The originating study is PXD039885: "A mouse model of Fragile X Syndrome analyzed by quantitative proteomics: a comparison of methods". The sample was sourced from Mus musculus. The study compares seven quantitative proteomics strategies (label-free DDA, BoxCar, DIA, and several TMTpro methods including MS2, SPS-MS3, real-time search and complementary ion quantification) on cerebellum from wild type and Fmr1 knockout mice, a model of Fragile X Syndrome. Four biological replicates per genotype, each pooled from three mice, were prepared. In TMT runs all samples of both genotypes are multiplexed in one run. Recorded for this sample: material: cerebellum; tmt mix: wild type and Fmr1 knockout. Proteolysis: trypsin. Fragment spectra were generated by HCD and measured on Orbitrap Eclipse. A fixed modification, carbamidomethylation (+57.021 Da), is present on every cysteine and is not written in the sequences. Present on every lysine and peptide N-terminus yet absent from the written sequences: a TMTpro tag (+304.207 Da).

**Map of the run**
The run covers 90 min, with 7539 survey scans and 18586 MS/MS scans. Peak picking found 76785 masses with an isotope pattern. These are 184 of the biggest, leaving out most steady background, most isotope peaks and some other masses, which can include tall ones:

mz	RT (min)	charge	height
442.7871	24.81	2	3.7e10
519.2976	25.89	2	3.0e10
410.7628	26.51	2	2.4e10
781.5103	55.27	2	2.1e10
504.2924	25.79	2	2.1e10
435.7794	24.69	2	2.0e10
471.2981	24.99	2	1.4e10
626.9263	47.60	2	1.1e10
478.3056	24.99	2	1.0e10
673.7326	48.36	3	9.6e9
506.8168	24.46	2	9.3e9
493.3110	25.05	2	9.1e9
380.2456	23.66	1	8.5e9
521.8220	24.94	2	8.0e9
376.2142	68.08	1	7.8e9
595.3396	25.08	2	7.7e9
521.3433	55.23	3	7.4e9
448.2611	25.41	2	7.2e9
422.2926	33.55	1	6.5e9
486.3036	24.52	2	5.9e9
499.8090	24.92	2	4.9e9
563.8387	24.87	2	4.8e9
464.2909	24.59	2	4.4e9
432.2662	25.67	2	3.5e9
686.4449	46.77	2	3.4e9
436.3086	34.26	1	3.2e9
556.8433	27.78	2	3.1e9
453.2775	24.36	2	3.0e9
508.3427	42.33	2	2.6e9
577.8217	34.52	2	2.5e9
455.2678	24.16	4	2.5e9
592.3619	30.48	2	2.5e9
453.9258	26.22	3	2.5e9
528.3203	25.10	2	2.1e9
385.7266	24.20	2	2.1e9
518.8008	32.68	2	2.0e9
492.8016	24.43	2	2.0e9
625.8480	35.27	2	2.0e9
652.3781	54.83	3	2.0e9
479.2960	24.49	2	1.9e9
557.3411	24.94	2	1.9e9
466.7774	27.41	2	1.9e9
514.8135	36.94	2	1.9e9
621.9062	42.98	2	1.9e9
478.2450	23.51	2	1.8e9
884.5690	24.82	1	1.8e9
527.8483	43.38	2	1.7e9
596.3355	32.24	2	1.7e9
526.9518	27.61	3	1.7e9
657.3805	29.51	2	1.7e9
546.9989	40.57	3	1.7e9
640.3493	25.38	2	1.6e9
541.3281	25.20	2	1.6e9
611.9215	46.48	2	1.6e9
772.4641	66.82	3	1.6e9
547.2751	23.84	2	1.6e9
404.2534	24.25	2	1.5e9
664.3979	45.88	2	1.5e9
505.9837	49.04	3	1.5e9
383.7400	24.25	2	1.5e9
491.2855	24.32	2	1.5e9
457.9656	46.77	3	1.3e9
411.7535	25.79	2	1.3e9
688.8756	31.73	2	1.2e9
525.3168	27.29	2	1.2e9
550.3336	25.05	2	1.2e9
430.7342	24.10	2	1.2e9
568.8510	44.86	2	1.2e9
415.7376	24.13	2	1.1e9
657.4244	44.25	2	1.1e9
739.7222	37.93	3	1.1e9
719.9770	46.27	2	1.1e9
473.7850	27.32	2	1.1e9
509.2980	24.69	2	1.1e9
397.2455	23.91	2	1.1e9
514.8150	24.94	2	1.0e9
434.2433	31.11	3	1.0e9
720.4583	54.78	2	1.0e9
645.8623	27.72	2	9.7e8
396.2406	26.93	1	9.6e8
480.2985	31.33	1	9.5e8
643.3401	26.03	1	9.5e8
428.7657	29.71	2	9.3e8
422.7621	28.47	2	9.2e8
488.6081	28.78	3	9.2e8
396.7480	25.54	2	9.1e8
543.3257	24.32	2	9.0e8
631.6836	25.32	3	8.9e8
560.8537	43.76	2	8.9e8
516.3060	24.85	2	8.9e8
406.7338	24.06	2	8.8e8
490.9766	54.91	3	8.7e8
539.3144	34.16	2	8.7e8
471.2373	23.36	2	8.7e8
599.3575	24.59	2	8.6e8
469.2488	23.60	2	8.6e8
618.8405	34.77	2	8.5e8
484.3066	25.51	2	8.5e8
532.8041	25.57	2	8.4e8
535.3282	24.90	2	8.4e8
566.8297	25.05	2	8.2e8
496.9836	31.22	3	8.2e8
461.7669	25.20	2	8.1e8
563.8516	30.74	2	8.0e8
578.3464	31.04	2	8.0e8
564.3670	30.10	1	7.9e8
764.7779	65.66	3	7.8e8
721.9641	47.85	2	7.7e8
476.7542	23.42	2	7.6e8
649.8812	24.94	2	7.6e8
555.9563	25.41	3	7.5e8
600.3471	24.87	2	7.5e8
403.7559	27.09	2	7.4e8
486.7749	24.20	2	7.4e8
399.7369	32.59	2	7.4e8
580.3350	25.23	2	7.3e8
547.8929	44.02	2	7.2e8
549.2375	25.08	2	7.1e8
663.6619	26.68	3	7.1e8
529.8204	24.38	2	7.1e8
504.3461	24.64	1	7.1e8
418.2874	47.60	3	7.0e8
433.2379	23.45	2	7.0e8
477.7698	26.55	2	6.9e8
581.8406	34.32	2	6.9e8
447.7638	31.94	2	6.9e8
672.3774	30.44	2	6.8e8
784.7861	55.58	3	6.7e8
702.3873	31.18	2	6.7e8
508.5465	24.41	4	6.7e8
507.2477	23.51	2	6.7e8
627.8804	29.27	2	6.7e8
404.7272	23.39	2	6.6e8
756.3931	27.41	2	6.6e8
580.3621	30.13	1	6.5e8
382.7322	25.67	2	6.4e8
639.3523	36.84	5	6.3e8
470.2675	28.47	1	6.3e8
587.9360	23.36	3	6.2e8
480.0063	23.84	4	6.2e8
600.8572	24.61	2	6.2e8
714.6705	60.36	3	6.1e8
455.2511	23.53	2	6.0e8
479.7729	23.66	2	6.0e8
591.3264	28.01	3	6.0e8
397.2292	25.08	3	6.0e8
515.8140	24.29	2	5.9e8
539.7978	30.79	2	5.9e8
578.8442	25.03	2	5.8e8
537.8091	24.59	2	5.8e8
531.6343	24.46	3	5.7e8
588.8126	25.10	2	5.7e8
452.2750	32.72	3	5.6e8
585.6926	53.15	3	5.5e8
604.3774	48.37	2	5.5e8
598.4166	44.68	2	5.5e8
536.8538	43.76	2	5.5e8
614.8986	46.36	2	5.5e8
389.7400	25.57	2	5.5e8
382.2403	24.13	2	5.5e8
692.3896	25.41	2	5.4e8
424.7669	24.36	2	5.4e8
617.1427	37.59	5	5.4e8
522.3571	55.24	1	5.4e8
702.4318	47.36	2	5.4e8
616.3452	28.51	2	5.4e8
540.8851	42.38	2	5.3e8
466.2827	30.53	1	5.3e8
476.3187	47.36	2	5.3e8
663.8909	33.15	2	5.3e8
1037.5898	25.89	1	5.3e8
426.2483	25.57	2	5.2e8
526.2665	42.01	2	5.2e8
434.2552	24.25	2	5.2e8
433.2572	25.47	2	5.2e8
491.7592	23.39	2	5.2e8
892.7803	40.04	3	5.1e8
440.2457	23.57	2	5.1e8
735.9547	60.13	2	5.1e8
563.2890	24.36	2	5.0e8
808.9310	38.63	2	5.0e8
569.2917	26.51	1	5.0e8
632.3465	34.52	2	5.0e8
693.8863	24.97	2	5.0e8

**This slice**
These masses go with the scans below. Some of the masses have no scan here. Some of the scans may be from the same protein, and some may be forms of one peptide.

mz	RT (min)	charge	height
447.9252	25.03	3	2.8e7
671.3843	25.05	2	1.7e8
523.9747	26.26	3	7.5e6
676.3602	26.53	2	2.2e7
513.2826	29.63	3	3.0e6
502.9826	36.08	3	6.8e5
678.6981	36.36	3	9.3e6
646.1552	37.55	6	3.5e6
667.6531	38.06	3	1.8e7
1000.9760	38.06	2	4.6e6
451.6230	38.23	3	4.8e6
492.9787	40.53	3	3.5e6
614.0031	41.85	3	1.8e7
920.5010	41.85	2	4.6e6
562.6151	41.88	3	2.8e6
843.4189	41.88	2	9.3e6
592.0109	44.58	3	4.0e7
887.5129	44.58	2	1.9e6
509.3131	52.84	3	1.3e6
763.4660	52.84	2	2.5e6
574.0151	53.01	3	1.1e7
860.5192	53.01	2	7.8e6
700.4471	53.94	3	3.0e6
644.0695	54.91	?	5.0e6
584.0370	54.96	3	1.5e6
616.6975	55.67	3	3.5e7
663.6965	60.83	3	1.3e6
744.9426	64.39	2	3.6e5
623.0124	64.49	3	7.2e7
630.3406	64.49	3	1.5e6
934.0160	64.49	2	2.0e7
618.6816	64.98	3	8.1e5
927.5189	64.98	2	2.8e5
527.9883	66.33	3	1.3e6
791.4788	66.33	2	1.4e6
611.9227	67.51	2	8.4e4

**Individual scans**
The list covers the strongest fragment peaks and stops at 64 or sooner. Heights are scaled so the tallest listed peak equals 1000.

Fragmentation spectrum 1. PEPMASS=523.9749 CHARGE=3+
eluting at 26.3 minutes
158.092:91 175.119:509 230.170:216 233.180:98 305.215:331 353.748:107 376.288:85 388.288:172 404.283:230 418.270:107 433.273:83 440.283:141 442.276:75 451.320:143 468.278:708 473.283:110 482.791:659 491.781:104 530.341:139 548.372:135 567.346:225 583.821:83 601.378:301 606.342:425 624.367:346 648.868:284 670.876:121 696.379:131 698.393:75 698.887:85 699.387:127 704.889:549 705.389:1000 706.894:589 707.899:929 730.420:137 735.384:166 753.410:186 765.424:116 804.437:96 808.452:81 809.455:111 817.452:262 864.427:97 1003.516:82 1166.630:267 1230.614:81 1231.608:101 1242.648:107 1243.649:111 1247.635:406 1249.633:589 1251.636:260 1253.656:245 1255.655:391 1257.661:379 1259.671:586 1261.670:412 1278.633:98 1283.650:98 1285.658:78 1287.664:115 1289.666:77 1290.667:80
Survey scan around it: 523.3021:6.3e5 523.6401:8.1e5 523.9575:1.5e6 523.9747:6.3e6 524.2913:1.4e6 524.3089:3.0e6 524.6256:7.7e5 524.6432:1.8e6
Candidate sequences:
* VSDEEKVR	secure
Marked peaks:
y5^2: 482.791
y1: 175.119
b3: 606.342
intact tag: 305.215
b6^2: 648.868
y7: 1166.630
b1: 404.283
b4: 735.384
y3^2: 353.748
y4^2: 418.270
b5: 864.427
y1-NH3: 158.092
a1: 376.288
y7^2: 583.821

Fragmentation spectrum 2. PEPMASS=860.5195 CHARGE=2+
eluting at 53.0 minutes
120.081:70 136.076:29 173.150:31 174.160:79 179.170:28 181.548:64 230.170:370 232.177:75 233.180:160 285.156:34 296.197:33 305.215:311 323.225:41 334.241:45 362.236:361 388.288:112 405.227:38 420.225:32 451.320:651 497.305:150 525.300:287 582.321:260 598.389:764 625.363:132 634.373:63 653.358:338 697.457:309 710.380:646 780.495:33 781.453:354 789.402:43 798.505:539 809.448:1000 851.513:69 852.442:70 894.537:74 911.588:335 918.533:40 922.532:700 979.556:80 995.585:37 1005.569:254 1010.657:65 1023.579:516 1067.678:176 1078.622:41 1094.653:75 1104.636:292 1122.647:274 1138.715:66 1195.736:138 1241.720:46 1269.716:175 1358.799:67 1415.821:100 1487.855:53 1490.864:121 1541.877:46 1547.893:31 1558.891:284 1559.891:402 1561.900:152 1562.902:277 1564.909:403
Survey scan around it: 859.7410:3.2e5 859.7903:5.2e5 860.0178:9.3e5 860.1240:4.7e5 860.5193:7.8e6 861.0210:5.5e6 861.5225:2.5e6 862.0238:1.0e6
Candidate sequences:
* GYGAGVITVFK	secure
Marked peaks:
b6: 809.448
y2: 598.389
b7: 922.532
y1: 451.320
b5: 710.380
y4: 798.505
b8: 1023.579
b1: 362.236
a6: 781.453
b4: 653.358
y5: 911.588
intact tag: 305.215
y3: 697.457
b9-H2O: 1104.636
b2: 525.300
b9: 1122.647
b3: 582.321
b8-H2O: 1005.569
y7: 1067.678
b10: 1269.716
a2: 497.305
y9: 1195.736
a4: 625.363
a9: 1094.653
a7: 894.537
imm(F): 120.081
precursor-H2O^2: 851.513
y10: 1358.799
y8: 1138.715
y6: 1010.657
a10: 1241.720
a1: 334.241
a8: 995.585
int(GAGV): 285.156
y4-H2O: 780.495
imm(Y): 136.076

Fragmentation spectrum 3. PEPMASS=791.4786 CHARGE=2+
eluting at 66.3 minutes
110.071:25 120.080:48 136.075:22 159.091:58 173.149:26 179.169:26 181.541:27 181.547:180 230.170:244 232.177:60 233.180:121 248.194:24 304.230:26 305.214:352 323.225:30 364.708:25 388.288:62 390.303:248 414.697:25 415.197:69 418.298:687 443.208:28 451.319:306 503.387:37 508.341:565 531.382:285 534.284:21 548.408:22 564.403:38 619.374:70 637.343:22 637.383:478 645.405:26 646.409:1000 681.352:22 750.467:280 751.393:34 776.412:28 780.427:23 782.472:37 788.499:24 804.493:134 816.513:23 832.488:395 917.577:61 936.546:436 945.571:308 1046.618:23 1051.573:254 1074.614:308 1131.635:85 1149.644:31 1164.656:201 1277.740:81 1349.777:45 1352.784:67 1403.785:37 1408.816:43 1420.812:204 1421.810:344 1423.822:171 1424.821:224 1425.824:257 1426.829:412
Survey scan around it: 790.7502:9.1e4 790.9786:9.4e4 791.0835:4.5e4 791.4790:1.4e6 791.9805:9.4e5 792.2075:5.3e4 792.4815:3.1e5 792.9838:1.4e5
Candidate sequences:
* LLDWIEGK	secure
Marked peaks:
b3: 646.409
b1: 418.298
y2: 508.341
y3: 637.383
y5: 936.546
b4: 832.488
intact tag: 305.214
b5: 945.571
b6: 1074.614
y1: 451.319
b2: 531.382
y4: 750.467
y6: 1051.573
a1: 390.303
y7: 1164.656
a4: 804.493
b7: 1131.635
y3-H2O: 619.374
int(LDW): 415.197
a5: 917.577
imm(W): 159.091
a2: 503.387
precursor-H2O^2: 782.472
a6: 1046.618

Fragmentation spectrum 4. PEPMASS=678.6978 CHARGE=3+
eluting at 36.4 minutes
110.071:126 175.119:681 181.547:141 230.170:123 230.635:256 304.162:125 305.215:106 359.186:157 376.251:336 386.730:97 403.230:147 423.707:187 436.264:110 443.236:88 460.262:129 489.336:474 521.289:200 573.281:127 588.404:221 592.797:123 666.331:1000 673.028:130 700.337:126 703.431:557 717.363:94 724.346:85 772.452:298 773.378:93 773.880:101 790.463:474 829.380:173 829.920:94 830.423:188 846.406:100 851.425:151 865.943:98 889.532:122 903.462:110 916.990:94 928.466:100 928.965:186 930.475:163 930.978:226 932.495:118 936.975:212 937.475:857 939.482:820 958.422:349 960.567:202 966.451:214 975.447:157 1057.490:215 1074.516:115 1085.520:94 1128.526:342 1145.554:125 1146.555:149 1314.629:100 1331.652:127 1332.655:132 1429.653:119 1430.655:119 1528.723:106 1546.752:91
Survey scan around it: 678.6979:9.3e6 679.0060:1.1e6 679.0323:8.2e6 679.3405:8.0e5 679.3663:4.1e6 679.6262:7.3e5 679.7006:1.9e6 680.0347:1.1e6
Candidate sequences:
* AIVDSVAVEEQERER	secure
Marked peaks:
y11^2: 666.331
y1: 175.119
b4: 703.431
b2: 489.336
b5: 790.463
y7-NH3: 958.422
y9-NH3: 1128.526
b1: 376.251
b5-H2O: 772.452
y3^2: 230.635
b3: 588.404
y8-NH3: 1057.490
b7: 960.567
y6^2: 423.707
y6-NH3: 829.380
y7: 975.447
y5^2: 359.186
y9+i: 1146.555
y11+i: 1332.655
precursor-NH3^3: 673.028
y3: 460.262
y9^2: 573.281
y11: 1331.652
y5-NH3: 700.337
y2: 304.162
y9: 1145.554
b6: 889.532
y12-NH3: 1429.653
y12-NH3+i: 1430.655
y8: 1074.516
y13-NH3: 1528.723
intact tag: 305.215
y13^2+i: 773.880
y11-NH3: 1314.629
y6: 846.406
y14^2: 829.920
y5: 717.363
y13^2: 773.378
y3-NH3: 443.236
Probable second peptide in the scan: ESPVSAGHDAYVDLDR (3+, m/z 679.01): y3 403.230, b2 521.289, y7 851.425, b7 932.495, y8 966.451

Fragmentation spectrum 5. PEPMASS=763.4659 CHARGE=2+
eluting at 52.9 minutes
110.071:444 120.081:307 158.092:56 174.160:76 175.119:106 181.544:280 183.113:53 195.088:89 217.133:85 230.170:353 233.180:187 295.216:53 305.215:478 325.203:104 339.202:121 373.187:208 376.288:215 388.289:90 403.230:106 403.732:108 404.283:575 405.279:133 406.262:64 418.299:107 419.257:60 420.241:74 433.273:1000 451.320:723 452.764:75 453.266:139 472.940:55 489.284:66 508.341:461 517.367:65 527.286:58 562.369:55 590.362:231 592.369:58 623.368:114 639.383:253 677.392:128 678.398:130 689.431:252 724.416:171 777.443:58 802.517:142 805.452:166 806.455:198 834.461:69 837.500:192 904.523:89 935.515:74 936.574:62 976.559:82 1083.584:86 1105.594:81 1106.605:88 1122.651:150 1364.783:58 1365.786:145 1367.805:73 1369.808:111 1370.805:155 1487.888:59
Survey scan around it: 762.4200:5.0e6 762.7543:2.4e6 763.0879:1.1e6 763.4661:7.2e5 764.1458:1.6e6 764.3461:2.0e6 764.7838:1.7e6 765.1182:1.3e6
Candidate sequences:
* VWVLTGDK	secure
Marked peaks:
y1: 451.320
b1: 404.283
intact tag: 305.215
b3: 689.431
b2: 590.362
a1: 376.288
y5: 837.500
y4: 724.416
y7: 1122.651
b4: 802.517
y3: 623.368
y6: 936.574
y5^2: 419.257
a2: 562.369

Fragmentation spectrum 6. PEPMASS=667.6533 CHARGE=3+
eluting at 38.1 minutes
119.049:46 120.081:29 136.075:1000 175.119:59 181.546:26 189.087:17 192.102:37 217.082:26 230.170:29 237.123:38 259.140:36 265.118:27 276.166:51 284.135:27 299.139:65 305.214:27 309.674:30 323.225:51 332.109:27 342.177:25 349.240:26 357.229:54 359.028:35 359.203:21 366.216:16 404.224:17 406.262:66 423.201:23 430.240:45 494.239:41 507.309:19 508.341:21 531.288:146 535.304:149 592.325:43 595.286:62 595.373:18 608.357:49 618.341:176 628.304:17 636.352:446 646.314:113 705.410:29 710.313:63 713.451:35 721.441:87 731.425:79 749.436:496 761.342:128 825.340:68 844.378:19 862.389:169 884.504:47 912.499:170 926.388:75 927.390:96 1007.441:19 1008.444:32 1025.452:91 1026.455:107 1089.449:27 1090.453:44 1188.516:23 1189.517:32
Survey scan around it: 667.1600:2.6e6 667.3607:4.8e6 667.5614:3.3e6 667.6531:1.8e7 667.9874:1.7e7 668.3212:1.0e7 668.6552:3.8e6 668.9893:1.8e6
Candidate sequences:
* TETLYYTDDTAM(+15.99)TR	secure
Marked peaks:
imm(Y): 136.075
b4: 749.436
b3: 636.352
b3-H2O: 618.341
b5: 912.499
y8-CH4SO: 862.389
b2: 535.304
y5-CH4SO: 531.288
y7-CH4SO: 761.342
y6-CH4SO: 646.314
y9-CH4SO+i: 1026.455
y9-CH4SO: 1025.452
a4: 721.441
b4-H2O: 731.425
y8: 926.388
y7: 825.340
b1: 406.262
y6: 710.313
y5: 595.286
y1: 175.119
y2: 276.166
a3: 608.357
a5: 884.504
y4-CH4SO: 430.240
y4: 494.239
int(YT-CO): 237.123
y2-NH3: 259.140
y10-CH4SO+i: 1189.517
int(TDD): 332.109
y9: 1089.449
int(YT): 265.118
intact tag: 305.214
int(TD): 217.082
y3: 423.201
y10-CH4SO: 1188.516
y3-CH4SO: 359.203
a2: 507.309
int(TD-CO): 189.087

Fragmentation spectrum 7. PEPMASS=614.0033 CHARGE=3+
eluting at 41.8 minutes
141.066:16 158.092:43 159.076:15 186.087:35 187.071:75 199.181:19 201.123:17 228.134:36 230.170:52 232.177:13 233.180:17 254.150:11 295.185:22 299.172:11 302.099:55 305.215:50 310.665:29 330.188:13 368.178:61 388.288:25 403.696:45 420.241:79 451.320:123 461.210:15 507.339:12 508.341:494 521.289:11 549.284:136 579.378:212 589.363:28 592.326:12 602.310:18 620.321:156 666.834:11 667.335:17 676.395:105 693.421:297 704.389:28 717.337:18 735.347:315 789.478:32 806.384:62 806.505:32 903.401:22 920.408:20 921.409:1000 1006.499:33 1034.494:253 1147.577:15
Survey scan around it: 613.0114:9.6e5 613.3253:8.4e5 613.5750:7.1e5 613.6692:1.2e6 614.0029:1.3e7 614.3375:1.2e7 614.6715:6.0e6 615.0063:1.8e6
Candidate sequences:
* DEADADLINAGK	secure
Marked peaks:
b6: 921.409
y2: 508.341
b4: 735.347
y4: 693.421
b7: 1034.494
y3: 579.378
b3: 620.321
b2: 549.284
y1: 451.320
y4-NH3: 676.395
b1: 420.241
int(AD): 187.071
b5: 806.384
int(DAD): 302.099
intact tag: 305.215
int(NA-CO): 158.092
int(IN): 228.134
int(NA): 186.087
a7: 1006.499
y5: 806.505
y5-NH3: 789.478
b6-H2O: 903.401
b4-H2O: 717.337
b3-H2O: 602.310
b8: 1147.577
int(AD-CO): 159.076
a3: 592.326
a2: 521.289
int(INA): 299.172

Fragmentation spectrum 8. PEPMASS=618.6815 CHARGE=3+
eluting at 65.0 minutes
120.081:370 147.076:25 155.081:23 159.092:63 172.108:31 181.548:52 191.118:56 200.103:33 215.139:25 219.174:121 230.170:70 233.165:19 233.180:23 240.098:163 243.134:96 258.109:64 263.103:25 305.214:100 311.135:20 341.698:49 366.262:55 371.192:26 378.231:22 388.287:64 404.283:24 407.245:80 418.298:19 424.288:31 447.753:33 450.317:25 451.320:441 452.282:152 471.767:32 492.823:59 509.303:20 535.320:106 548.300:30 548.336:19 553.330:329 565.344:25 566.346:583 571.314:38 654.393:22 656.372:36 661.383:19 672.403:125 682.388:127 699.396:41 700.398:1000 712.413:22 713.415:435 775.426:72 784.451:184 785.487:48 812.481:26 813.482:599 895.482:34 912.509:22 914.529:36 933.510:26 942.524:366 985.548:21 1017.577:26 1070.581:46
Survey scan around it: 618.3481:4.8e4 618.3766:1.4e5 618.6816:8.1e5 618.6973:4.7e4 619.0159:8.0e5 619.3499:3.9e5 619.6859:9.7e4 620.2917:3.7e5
Candidate sequences:
* FTFLEQAFDK	secure
Marked peaks:
b3: 700.398
b4: 813.482
y2: 566.346
y1: 451.320
y3: 713.415
imm(F): 120.081
b5: 942.524
b2: 553.330
y4: 784.451
int(EQ-H2O): 240.098
b1: 452.282
b3-H2O: 682.388
a3: 672.403
b2-H2O: 535.320
intact tag: 305.214
int(LE): 243.134
int(EQ): 258.109
a4: 785.487
b6: 1070.581
a5: 914.529
y5-NH3: 895.482
int(QA): 200.103
y5-H2O^2: 447.753
int(QA-CO): 172.108
a1: 424.288
int(LEQ): 371.192
int(LE-CO): 215.139
int(FD): 263.103
y5: 912.509
y2-H2O: 548.336

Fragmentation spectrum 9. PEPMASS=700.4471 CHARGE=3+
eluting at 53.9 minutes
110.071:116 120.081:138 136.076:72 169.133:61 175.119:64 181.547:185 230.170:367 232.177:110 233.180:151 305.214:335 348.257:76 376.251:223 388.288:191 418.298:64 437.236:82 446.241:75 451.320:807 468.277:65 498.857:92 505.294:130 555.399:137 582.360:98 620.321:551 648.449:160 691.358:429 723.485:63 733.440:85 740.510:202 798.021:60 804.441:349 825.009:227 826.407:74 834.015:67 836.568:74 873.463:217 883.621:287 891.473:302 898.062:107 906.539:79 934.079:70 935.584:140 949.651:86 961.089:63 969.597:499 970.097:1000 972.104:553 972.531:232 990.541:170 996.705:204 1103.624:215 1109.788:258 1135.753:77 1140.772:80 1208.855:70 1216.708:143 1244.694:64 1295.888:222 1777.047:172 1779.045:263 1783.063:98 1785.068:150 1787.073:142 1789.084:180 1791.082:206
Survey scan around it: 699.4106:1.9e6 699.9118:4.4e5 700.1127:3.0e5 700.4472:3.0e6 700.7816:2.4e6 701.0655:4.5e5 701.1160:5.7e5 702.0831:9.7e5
Candidate sequences:
* AEDAISVLLKK	secure
Marked peaks:
y1: 451.320
b3: 620.321
b4: 691.358
b5: 804.441
intact tag: 305.214
b6: 891.473
y2: 883.621
y4: 1109.788
b7-H2O: 972.531
b10^2: 825.009
b1: 376.251
y6: 1295.888
b6-H2O: 873.463
b8: 1103.624
y3: 996.705
y8^2: 740.510
b7: 990.541
y6^2: 648.449
b9: 1216.708
y4^2: 555.399
b2: 505.294
y3^2: 498.857
a1: 348.257
y5: 1208.855
y9^2: 798.021

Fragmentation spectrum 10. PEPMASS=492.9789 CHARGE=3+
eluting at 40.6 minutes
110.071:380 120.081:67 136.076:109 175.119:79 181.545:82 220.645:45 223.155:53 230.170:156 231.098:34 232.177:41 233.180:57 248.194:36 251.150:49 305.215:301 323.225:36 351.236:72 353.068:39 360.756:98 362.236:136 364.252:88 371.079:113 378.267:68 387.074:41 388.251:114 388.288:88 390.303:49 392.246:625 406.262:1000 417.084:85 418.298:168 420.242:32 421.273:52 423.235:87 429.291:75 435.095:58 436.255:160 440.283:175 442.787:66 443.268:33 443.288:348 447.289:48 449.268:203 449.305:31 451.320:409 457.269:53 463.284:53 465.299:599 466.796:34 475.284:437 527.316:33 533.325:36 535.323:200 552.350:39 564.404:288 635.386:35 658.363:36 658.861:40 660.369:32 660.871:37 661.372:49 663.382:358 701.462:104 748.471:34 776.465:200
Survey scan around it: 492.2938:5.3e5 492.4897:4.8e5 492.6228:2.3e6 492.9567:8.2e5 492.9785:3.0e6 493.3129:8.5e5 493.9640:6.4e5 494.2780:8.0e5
Candidate sequences:
* MVQLHLK	secure
Marked peaks:
y1: 451.320
imm(H): 110.071
b3: 663.382
intact tag: 305.215
y2: 564.404
b2: 535.323
b4: 776.465
b1: 436.255
y3: 701.462
y3^2: 351.236
b5^2: 457.269
a3: 635.386
a4: 748.471

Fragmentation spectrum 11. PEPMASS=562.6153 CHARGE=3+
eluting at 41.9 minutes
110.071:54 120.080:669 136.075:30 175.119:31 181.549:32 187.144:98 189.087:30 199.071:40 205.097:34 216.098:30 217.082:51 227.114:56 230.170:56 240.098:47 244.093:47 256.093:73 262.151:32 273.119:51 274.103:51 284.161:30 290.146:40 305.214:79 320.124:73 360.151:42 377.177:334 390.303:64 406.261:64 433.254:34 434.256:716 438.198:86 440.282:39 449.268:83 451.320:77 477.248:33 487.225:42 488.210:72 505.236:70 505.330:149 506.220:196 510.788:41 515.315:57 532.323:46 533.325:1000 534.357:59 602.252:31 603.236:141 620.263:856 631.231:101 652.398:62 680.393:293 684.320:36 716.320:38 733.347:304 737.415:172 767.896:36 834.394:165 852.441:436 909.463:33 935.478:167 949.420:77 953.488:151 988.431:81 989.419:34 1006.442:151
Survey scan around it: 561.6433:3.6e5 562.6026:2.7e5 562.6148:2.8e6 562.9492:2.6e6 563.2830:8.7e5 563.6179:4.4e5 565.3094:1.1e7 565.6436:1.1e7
Candidate sequences:
* EVFGDTLNESRD	secure
Marked peaks:
b2: 533.325
y5: 620.263
b1: 434.256
imm(F): 120.080
b5: 852.441
y3: 377.177
y6: 733.347
b3: 680.393
y4: 506.220
b4: 737.415
b6-H2O: 935.478
y7: 834.394
b6: 953.488
y9: 1006.442
a2: 505.330
y5-NH3: 603.236
y9-H2O: 988.431
intact tag: 305.214
y8: 949.420
int(FGD): 320.124
int(GDT-H2O): 256.093
y4-H2O: 488.210
a1: 406.261
a3: 652.398
b2-H2O: 515.315
y2-NH3: 273.119
int(DT): 217.082
int(GDT): 274.103
int(NE): 244.093
y3-NH3: 360.151
int(NESR): 487.225
int(DT-H2O): 199.071
y2: 290.146
y6-NH3: 716.320
b11-H2O^2: 767.896
y9-NH3: 989.419
int(FG): 205.097
y5-H2O: 602.252
int(DT-CO): 189.087
int(NE-CO): 216.098

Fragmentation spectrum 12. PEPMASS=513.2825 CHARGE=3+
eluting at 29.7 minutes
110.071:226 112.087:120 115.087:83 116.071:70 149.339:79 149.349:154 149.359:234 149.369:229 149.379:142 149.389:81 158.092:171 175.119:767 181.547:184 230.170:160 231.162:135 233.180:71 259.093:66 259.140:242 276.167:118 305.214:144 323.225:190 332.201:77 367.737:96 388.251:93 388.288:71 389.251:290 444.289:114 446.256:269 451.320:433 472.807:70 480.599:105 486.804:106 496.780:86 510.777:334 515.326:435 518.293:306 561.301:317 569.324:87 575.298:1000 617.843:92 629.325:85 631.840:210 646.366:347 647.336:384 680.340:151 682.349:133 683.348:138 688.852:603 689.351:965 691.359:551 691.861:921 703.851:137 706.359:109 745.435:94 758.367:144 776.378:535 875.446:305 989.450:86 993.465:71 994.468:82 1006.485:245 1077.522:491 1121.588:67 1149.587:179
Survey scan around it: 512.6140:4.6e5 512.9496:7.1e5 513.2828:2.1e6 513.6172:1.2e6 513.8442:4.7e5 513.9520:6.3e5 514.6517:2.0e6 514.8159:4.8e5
Candidate sequences:
* RAMVEEEITR	secure
Marked peaks:
b7^2: 575.298
y1: 175.119
y6: 776.378
y9: 1077.522
b2-NH3: 515.326
y5: 647.336
b3-NH3: 646.366
b6^2: 510.777
y4: 518.293
y7: 875.446
y3: 389.251
b5^2: 446.256
y8: 1006.485
y2-NH3: 259.140
b8^2: 631.840
b7: 1149.587
y1-NH3: 158.092
y6-H2O: 758.367
intact tag: 305.214
b1^2: 231.162
imm(R-NH3): 112.087
y2: 276.167
b4-NH3: 745.435
y5-H2O: 629.325
b3^2: 332.201
a7: 1121.588
int(EE): 259.093

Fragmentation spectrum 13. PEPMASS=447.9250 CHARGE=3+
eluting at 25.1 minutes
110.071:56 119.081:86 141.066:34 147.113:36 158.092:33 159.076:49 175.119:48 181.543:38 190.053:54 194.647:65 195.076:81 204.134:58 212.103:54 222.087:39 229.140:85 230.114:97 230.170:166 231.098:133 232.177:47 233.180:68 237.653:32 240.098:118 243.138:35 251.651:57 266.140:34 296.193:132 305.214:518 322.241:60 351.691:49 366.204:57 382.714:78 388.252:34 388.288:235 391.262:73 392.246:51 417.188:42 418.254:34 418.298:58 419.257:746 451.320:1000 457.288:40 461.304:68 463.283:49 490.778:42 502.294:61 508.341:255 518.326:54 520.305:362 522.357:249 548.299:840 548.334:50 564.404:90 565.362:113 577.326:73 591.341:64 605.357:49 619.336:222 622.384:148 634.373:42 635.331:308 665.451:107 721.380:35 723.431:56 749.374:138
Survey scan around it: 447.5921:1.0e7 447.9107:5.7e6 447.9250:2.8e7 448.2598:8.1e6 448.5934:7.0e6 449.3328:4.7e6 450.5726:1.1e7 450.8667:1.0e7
Candidate sequences:
* NTDNAAK	probable
Marked peaks:
y1: 451.320
b1: 419.257
intact tag: 305.214
b2: 520.305
b3: 635.331
y2: 522.357
b4: 749.374
a1: 391.262
b2-H2O: 502.294
a4: 721.380

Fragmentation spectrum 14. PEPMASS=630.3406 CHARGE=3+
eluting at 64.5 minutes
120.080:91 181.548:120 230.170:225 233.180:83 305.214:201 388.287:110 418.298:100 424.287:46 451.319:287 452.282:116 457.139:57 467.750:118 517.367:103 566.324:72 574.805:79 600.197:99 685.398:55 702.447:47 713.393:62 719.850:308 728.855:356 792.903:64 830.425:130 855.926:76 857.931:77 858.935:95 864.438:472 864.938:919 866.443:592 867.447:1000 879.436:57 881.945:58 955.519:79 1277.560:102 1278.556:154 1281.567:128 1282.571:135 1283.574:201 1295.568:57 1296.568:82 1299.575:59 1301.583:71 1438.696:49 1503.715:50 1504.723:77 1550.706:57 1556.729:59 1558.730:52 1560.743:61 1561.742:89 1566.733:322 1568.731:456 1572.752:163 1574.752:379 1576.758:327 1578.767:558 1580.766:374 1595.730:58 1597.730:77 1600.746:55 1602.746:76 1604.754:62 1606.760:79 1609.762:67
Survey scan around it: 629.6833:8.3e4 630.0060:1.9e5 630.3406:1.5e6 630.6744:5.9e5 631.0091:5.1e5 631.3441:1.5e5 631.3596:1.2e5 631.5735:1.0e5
Candidate sequences: unidentified

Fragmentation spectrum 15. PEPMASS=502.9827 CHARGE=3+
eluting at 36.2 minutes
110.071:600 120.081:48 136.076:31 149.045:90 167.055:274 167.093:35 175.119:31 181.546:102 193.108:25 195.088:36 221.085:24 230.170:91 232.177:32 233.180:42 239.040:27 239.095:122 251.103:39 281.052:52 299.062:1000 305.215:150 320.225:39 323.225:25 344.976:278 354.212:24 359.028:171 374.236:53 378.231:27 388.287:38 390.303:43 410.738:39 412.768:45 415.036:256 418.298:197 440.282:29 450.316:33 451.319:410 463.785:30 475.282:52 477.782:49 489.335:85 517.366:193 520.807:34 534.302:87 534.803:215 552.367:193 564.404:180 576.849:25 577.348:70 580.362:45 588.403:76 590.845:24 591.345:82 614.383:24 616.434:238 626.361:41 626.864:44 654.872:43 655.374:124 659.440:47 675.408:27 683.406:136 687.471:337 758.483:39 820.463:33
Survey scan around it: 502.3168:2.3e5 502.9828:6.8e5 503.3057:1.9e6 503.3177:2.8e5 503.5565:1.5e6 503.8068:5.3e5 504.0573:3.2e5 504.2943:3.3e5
Candidate sequences:
* LVVAHMTK	secure
Marked peaks:
imm(H): 110.071
y1: 451.319
b4: 687.471
b3: 616.434
b1: 418.298
y2: 552.367
b2: 517.366
intact tag: 305.215
y3: 683.406
b5^2: 412.768
a1: 390.303
y4^2: 410.738
y4: 820.463

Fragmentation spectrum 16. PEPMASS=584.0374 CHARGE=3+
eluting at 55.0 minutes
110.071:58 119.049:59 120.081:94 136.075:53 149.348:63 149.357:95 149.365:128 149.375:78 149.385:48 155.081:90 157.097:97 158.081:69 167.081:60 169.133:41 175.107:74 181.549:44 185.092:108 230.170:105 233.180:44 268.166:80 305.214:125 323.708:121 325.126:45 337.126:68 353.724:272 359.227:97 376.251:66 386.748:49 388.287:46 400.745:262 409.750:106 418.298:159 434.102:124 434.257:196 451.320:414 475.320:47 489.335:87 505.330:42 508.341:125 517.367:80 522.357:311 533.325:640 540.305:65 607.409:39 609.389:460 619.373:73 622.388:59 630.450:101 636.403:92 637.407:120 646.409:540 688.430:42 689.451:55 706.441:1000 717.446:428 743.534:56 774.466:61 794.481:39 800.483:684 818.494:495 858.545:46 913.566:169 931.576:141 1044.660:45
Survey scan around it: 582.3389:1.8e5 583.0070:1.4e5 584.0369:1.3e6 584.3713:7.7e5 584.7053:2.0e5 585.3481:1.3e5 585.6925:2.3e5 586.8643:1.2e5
Candidate sequences:
* EVIATLLPSAK	secure
Marked peaks:
y4: 706.441
b5-H2O: 800.483
b2: 533.325
b3: 646.409
b5: 818.494
y3: 609.389
b4: 717.446
y1: 451.320
y2: 522.357
y4^2: 353.724
b1: 434.257
b6-H2O: 913.566
b6: 931.576
intact tag: 305.214
int(PS): 185.092
int(PS-CO): 157.097
int(PS-H2O): 167.081
a4: 689.451
b7: 1044.660
y4-H2O: 688.430
a2: 505.330

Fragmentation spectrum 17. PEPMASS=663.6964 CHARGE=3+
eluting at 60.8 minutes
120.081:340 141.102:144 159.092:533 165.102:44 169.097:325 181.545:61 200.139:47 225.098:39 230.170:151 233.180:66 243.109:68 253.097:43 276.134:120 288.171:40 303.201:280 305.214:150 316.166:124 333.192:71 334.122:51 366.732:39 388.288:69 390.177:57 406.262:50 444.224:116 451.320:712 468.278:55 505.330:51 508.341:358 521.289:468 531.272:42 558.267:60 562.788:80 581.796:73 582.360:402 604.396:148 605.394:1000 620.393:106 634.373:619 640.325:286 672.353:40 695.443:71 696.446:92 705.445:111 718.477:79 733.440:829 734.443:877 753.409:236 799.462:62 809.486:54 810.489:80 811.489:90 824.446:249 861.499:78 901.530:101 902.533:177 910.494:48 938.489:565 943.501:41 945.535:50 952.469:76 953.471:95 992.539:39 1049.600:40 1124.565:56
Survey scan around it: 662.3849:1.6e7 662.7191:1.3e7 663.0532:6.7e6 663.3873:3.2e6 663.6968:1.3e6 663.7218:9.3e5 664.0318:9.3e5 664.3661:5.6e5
Candidate sequences:
* YGDLANWM(+15.99)IPGK	secure
Marked peaks:
y3: 605.394
y1: 451.320
b6: 938.489
imm(W): 159.092
y2: 508.341
b3: 640.325
y3^2: 303.201
b5: 824.446
b4: 753.409
intact tag: 305.214
y4: 718.477
b7: 1124.565
b1: 468.278
a6: 910.494

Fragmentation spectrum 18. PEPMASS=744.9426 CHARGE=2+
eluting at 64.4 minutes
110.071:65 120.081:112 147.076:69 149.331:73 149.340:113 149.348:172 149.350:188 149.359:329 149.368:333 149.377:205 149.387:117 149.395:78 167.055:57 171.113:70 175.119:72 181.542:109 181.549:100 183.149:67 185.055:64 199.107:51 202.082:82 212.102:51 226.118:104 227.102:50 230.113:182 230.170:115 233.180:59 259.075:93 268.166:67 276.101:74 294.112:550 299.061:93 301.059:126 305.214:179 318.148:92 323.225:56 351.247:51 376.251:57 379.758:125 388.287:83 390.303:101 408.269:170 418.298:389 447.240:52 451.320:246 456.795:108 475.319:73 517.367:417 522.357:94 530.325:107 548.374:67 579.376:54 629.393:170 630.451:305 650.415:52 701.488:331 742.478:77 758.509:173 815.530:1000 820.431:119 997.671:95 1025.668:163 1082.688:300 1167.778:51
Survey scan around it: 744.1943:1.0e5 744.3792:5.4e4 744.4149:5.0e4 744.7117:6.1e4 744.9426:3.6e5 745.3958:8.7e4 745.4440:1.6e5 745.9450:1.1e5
Candidate sequences:
* LVLAGGPLGIM(+15.99)Q	secure
Marked peaks:
b6: 815.530
y2: 294.112
b2: 517.367
b1: 418.298
b4: 701.488
b3: 630.451
b9: 1082.688
y2-CH4SO: 230.113
intact tag: 305.214
b5: 758.509
b8: 1025.668
a1: 390.303
a8: 997.671
int(GIM(+15.99)): 318.148
y2-H2O: 276.101
int(LG): 171.113
y1: 147.076
int(GPL): 268.166
int(GGP): 212.102

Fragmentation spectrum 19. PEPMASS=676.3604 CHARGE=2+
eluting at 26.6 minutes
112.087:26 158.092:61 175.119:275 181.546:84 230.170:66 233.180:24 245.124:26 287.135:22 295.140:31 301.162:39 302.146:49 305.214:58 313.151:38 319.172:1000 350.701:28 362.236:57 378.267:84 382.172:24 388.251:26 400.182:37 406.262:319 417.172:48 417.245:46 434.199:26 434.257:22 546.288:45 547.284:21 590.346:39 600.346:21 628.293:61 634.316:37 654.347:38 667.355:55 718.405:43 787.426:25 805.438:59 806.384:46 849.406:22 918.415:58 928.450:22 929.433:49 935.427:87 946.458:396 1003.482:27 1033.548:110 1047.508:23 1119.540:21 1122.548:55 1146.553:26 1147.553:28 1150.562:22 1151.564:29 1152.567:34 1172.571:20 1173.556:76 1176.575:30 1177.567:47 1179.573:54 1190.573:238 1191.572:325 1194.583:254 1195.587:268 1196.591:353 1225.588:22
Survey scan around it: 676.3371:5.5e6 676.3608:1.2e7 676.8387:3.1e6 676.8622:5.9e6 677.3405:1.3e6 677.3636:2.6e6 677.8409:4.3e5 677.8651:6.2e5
Candidate sequences:
* TPSQSLDGSR	secure
Marked peaks:
y3: 319.172
y9: 946.458
b1: 406.262
y1: 175.119
b7: 1033.548
a1: 378.267
y1-NH3: 158.092
int(PSQSLD): 628.293
b5: 805.438
intact tag: 305.214
precursor-H2O^2: 667.355
y3-NH3: 302.146
y9-NH3: 929.433
y4-NH3: 417.172
b4: 718.405
y3-H2O: 301.162
b3: 590.346
int(PSQ): 313.151
y6: 634.316
int(PSQS): 400.182
int(PSQ-H2O): 295.140
y4: 434.199
imm(R-NH3): 112.087
y2-NH3: 245.124
b5-H2O: 787.426
y8: 849.406
y9-H2O: 928.450
y5: 547.284

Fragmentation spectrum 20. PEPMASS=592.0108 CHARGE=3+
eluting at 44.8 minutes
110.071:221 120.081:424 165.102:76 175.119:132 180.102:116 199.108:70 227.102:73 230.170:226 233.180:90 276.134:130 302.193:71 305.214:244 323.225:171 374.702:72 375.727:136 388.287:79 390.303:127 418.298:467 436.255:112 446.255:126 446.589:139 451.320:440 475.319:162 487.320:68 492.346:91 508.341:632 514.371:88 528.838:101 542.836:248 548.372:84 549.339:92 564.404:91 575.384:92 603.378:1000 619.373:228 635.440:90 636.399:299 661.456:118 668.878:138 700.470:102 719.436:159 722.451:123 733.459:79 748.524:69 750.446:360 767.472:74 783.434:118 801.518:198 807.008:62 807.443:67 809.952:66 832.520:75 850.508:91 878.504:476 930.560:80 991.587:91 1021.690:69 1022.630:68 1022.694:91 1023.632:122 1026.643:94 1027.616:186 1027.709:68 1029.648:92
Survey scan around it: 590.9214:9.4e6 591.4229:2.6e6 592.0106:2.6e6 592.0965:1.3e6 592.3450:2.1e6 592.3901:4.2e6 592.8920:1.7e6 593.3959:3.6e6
Candidate sequences:
* IGQFQLM(+15.99)QGK	secure
Marked peaks:
b3: 603.378
y2: 508.341
b5: 878.504
b1: 418.298
y1: 451.320
imm(F): 120.081
b4: 750.446
y3: 636.399
intact tag: 305.214
y3-NH3: 619.373
b2: 475.319
y4-CH4SO: 719.436
int(QF): 276.134
a1: 390.303
a4: 722.451
y4: 783.434
a3: 575.384
a5: 850.508
b6: 991.587
y5-CH4SO: 832.520

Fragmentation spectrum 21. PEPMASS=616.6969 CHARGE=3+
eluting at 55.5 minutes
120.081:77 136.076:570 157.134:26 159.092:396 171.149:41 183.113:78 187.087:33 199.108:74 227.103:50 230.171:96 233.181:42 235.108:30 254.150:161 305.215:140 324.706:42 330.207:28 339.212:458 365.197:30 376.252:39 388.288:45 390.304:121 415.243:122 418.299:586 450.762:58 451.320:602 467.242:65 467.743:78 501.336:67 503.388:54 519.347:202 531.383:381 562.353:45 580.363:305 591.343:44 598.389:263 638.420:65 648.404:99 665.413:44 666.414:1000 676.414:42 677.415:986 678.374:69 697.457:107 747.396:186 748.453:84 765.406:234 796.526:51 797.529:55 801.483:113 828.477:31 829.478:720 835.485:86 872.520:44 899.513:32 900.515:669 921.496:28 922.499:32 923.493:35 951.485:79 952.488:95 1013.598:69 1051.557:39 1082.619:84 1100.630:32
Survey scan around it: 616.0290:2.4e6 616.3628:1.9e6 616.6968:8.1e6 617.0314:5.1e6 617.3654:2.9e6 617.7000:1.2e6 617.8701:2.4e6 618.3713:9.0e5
Candidate sequences:
* LTFYALSAPEK	secure
Marked peaks:
b3: 666.414
y3: 677.415
b4: 829.478
b5: 900.515
y1: 451.320
b1: 418.299
imm(Y): 136.076
y3^2: 339.212
y2: 580.363
b2: 519.347
intact tag: 305.215
a1: 390.304
a4: 801.483
b3-H2O: 648.404
y5: 835.485
y4: 748.453
b7-H2O: 1082.619
imm(F): 120.081
int(PE-CO): 199.108
b6: 1013.598
b2-H2O: 501.336
a3: 638.420
int(PE): 227.103
y2-H2O: 562.353
a5: 872.520
b7: 1100.630
int(YA): 235.108
y3-H2O^2: 330.207
Probable second peptide in the scan: ATNSSWVVVFK (3+, m/z 616.03): b3 591.343, y2 598.389, b4 678.374, y3 697.457, b5 765.406, y4 796.526, b6 951.485

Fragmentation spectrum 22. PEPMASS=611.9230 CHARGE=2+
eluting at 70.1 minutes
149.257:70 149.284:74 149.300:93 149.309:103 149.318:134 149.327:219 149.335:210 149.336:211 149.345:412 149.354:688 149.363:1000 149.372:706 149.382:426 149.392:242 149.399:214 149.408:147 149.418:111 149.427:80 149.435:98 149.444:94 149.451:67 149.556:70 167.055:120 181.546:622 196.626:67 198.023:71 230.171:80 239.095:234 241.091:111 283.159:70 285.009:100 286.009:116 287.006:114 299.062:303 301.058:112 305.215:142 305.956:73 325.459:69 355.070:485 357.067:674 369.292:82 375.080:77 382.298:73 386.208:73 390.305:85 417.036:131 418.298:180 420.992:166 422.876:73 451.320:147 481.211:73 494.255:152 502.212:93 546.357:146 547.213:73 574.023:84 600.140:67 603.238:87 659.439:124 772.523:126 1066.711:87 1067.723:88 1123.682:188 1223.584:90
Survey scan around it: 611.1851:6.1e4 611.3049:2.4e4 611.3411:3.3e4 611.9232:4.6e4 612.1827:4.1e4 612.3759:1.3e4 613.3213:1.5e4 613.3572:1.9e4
Candidate sequences: no reliable match

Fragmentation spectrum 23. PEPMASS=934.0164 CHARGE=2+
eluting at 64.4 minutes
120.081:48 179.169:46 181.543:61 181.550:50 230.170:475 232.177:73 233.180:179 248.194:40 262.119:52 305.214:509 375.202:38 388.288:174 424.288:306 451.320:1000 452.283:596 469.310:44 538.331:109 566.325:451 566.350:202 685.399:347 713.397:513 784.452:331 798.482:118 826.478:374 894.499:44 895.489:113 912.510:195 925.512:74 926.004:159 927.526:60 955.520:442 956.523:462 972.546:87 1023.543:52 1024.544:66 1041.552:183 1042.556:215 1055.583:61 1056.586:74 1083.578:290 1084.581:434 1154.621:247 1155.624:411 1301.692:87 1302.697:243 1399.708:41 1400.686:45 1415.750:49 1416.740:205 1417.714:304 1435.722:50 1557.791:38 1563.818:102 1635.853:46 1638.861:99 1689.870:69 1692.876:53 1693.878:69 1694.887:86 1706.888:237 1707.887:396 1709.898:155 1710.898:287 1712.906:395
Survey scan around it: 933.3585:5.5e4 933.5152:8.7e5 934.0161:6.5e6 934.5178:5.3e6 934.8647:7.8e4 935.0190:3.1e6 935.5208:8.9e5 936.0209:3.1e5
Candidate sequences:
* FNFLEQAFDK	secure
Marked peaks:
y1: 451.320
b1: 452.283
b3: 713.397
intact tag: 305.214
b5+i: 956.523
b2: 566.325
b5: 955.520
b4: 826.478
a3: 685.399
y4: 784.452
a1: 424.288
b6: 1083.578
b7: 1154.621
y6+i: 1042.556
y2: 566.350
y5: 912.510
y6: 1041.552
a4: 798.482
y5-NH3: 895.489
a2: 538.331
b8: 1301.692
a6+i: 1056.586
y6-H2O+i: 1024.544
a6: 1055.583
a5: 927.526
y6-H2O: 1023.543
int(NF): 262.119
y9: 1415.750
imm(F): 120.081
y5-H2O: 894.499
int(NFL): 375.202

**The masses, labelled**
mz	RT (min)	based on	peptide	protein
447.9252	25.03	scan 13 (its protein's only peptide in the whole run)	NTDNAAK	RTRAF (rests on one peptide)
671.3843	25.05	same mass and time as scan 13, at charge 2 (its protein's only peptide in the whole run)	NTDNAAK	RTRAF (rests on one peptide)
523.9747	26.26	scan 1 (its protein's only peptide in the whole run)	VSDEEKVR	Capza1 (rests on one peptide)
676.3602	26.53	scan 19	TPSQSLDGSR	Kctd12
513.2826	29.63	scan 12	RAMVEEEITR	Gak
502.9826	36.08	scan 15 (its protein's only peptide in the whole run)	LVVAHMTK	Cept1 (rests on one peptide)
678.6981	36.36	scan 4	AIVDSVAVEEQERER	Efr3b
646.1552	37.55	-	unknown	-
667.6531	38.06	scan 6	TETLYYTDDTAM(+15.99)TR	Adprs
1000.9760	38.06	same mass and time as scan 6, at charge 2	TETLYYTDDTAM(+15.99)TR	Adprs
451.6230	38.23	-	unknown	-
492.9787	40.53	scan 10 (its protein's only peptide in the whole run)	MVQLHLK	Tcf4 (rests on one peptide)
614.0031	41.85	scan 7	DEADADLINAGK	Oxct1
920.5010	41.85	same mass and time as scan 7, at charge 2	DEADADLINAGK	Oxct1
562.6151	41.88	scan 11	EVFGDTLNESRD	Kctd12 (or a close relative)
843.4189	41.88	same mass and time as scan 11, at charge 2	EVFGDTLNESRD	Kctd12 (or a close relative)
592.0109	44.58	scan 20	IGQFQLM(+15.99)QGK	Ivd
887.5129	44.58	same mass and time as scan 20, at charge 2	IGQFQLM(+15.99)QGK	Ivd
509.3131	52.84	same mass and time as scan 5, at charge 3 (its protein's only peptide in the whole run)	VWVLTGDK	Atp11b (or a close relative) (rests on one peptide)
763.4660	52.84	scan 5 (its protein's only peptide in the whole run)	VWVLTGDK	Atp11b (or a close relative) (rests on one peptide)
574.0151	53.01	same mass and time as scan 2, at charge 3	GYGAGVITVFK	Adprs
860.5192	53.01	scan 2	GYGAGVITVFK	Adprs
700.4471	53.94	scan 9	AEDAISVLLKK	Hook3
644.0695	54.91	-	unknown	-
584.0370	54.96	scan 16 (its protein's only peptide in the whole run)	EVIATLLPSAK	Mospd1 (rests on one peptide)
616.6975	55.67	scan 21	LTFYALSAPEK	Efr3b
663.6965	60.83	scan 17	YGDLANWM(+15.99)IPGK	Oxct1
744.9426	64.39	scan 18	LVLAGGPLGIM(+15.99)Q	Ivd
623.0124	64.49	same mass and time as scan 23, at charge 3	FNFLEQAFDK	Kctd12
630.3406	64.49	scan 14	unknown	-
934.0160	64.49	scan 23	FNFLEQAFDK	Kctd12
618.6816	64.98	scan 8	FTFLEQAFDK	a variant or close relative of Kctd12
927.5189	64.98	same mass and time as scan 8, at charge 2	FTFLEQAFDK	a variant or close relative of Kctd12
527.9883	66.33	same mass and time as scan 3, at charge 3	LLDWIEGK	Gak
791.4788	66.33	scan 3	LLDWIEGK	Gak
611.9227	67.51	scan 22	unknown	-

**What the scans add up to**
- Scans 2 and 6: 2 peptides of ADP-ribosylhydrolase ARH3 (Adprs, Q8CG72). These scans cover residues 76-89 and 121-131 of its 370 residues.
- Scans 3 and 12: 2 peptides of Cyclin-G-associated kinase (Gak, Q99KY4). These scans cover residues 211-220 and 1214-1221 of its 1305 residues.
- Scans 4 and 21: 2 peptides of Protein EFR3 homolog B (Efr3b, Q6ZQ18). These scans cover residues 39-49 and 729-743 of its 817 residues.
- Scans 7 and 17: 2 peptides of Succinyl-CoA:3-ketoacid coenzyme A transferase 1, mitochondrial (Oxct1, Q9D0K2). These scans cover residues 357-368 and 407-418 of its 520 residues.
- Scans 8, 11, 19 and 23: 4 peptides of BTB/POZ domain-containing protein KCTD12 (Kctd12, Q6WVG3) or of its close relatives.
- Scans 18 and 20: 2 peptides of Isovaleryl-CoA dehydrogenase, mitochondrial (Ivd, Q9JHI5). These scans cover residues 286-297 and 317-326 of its 424 residues.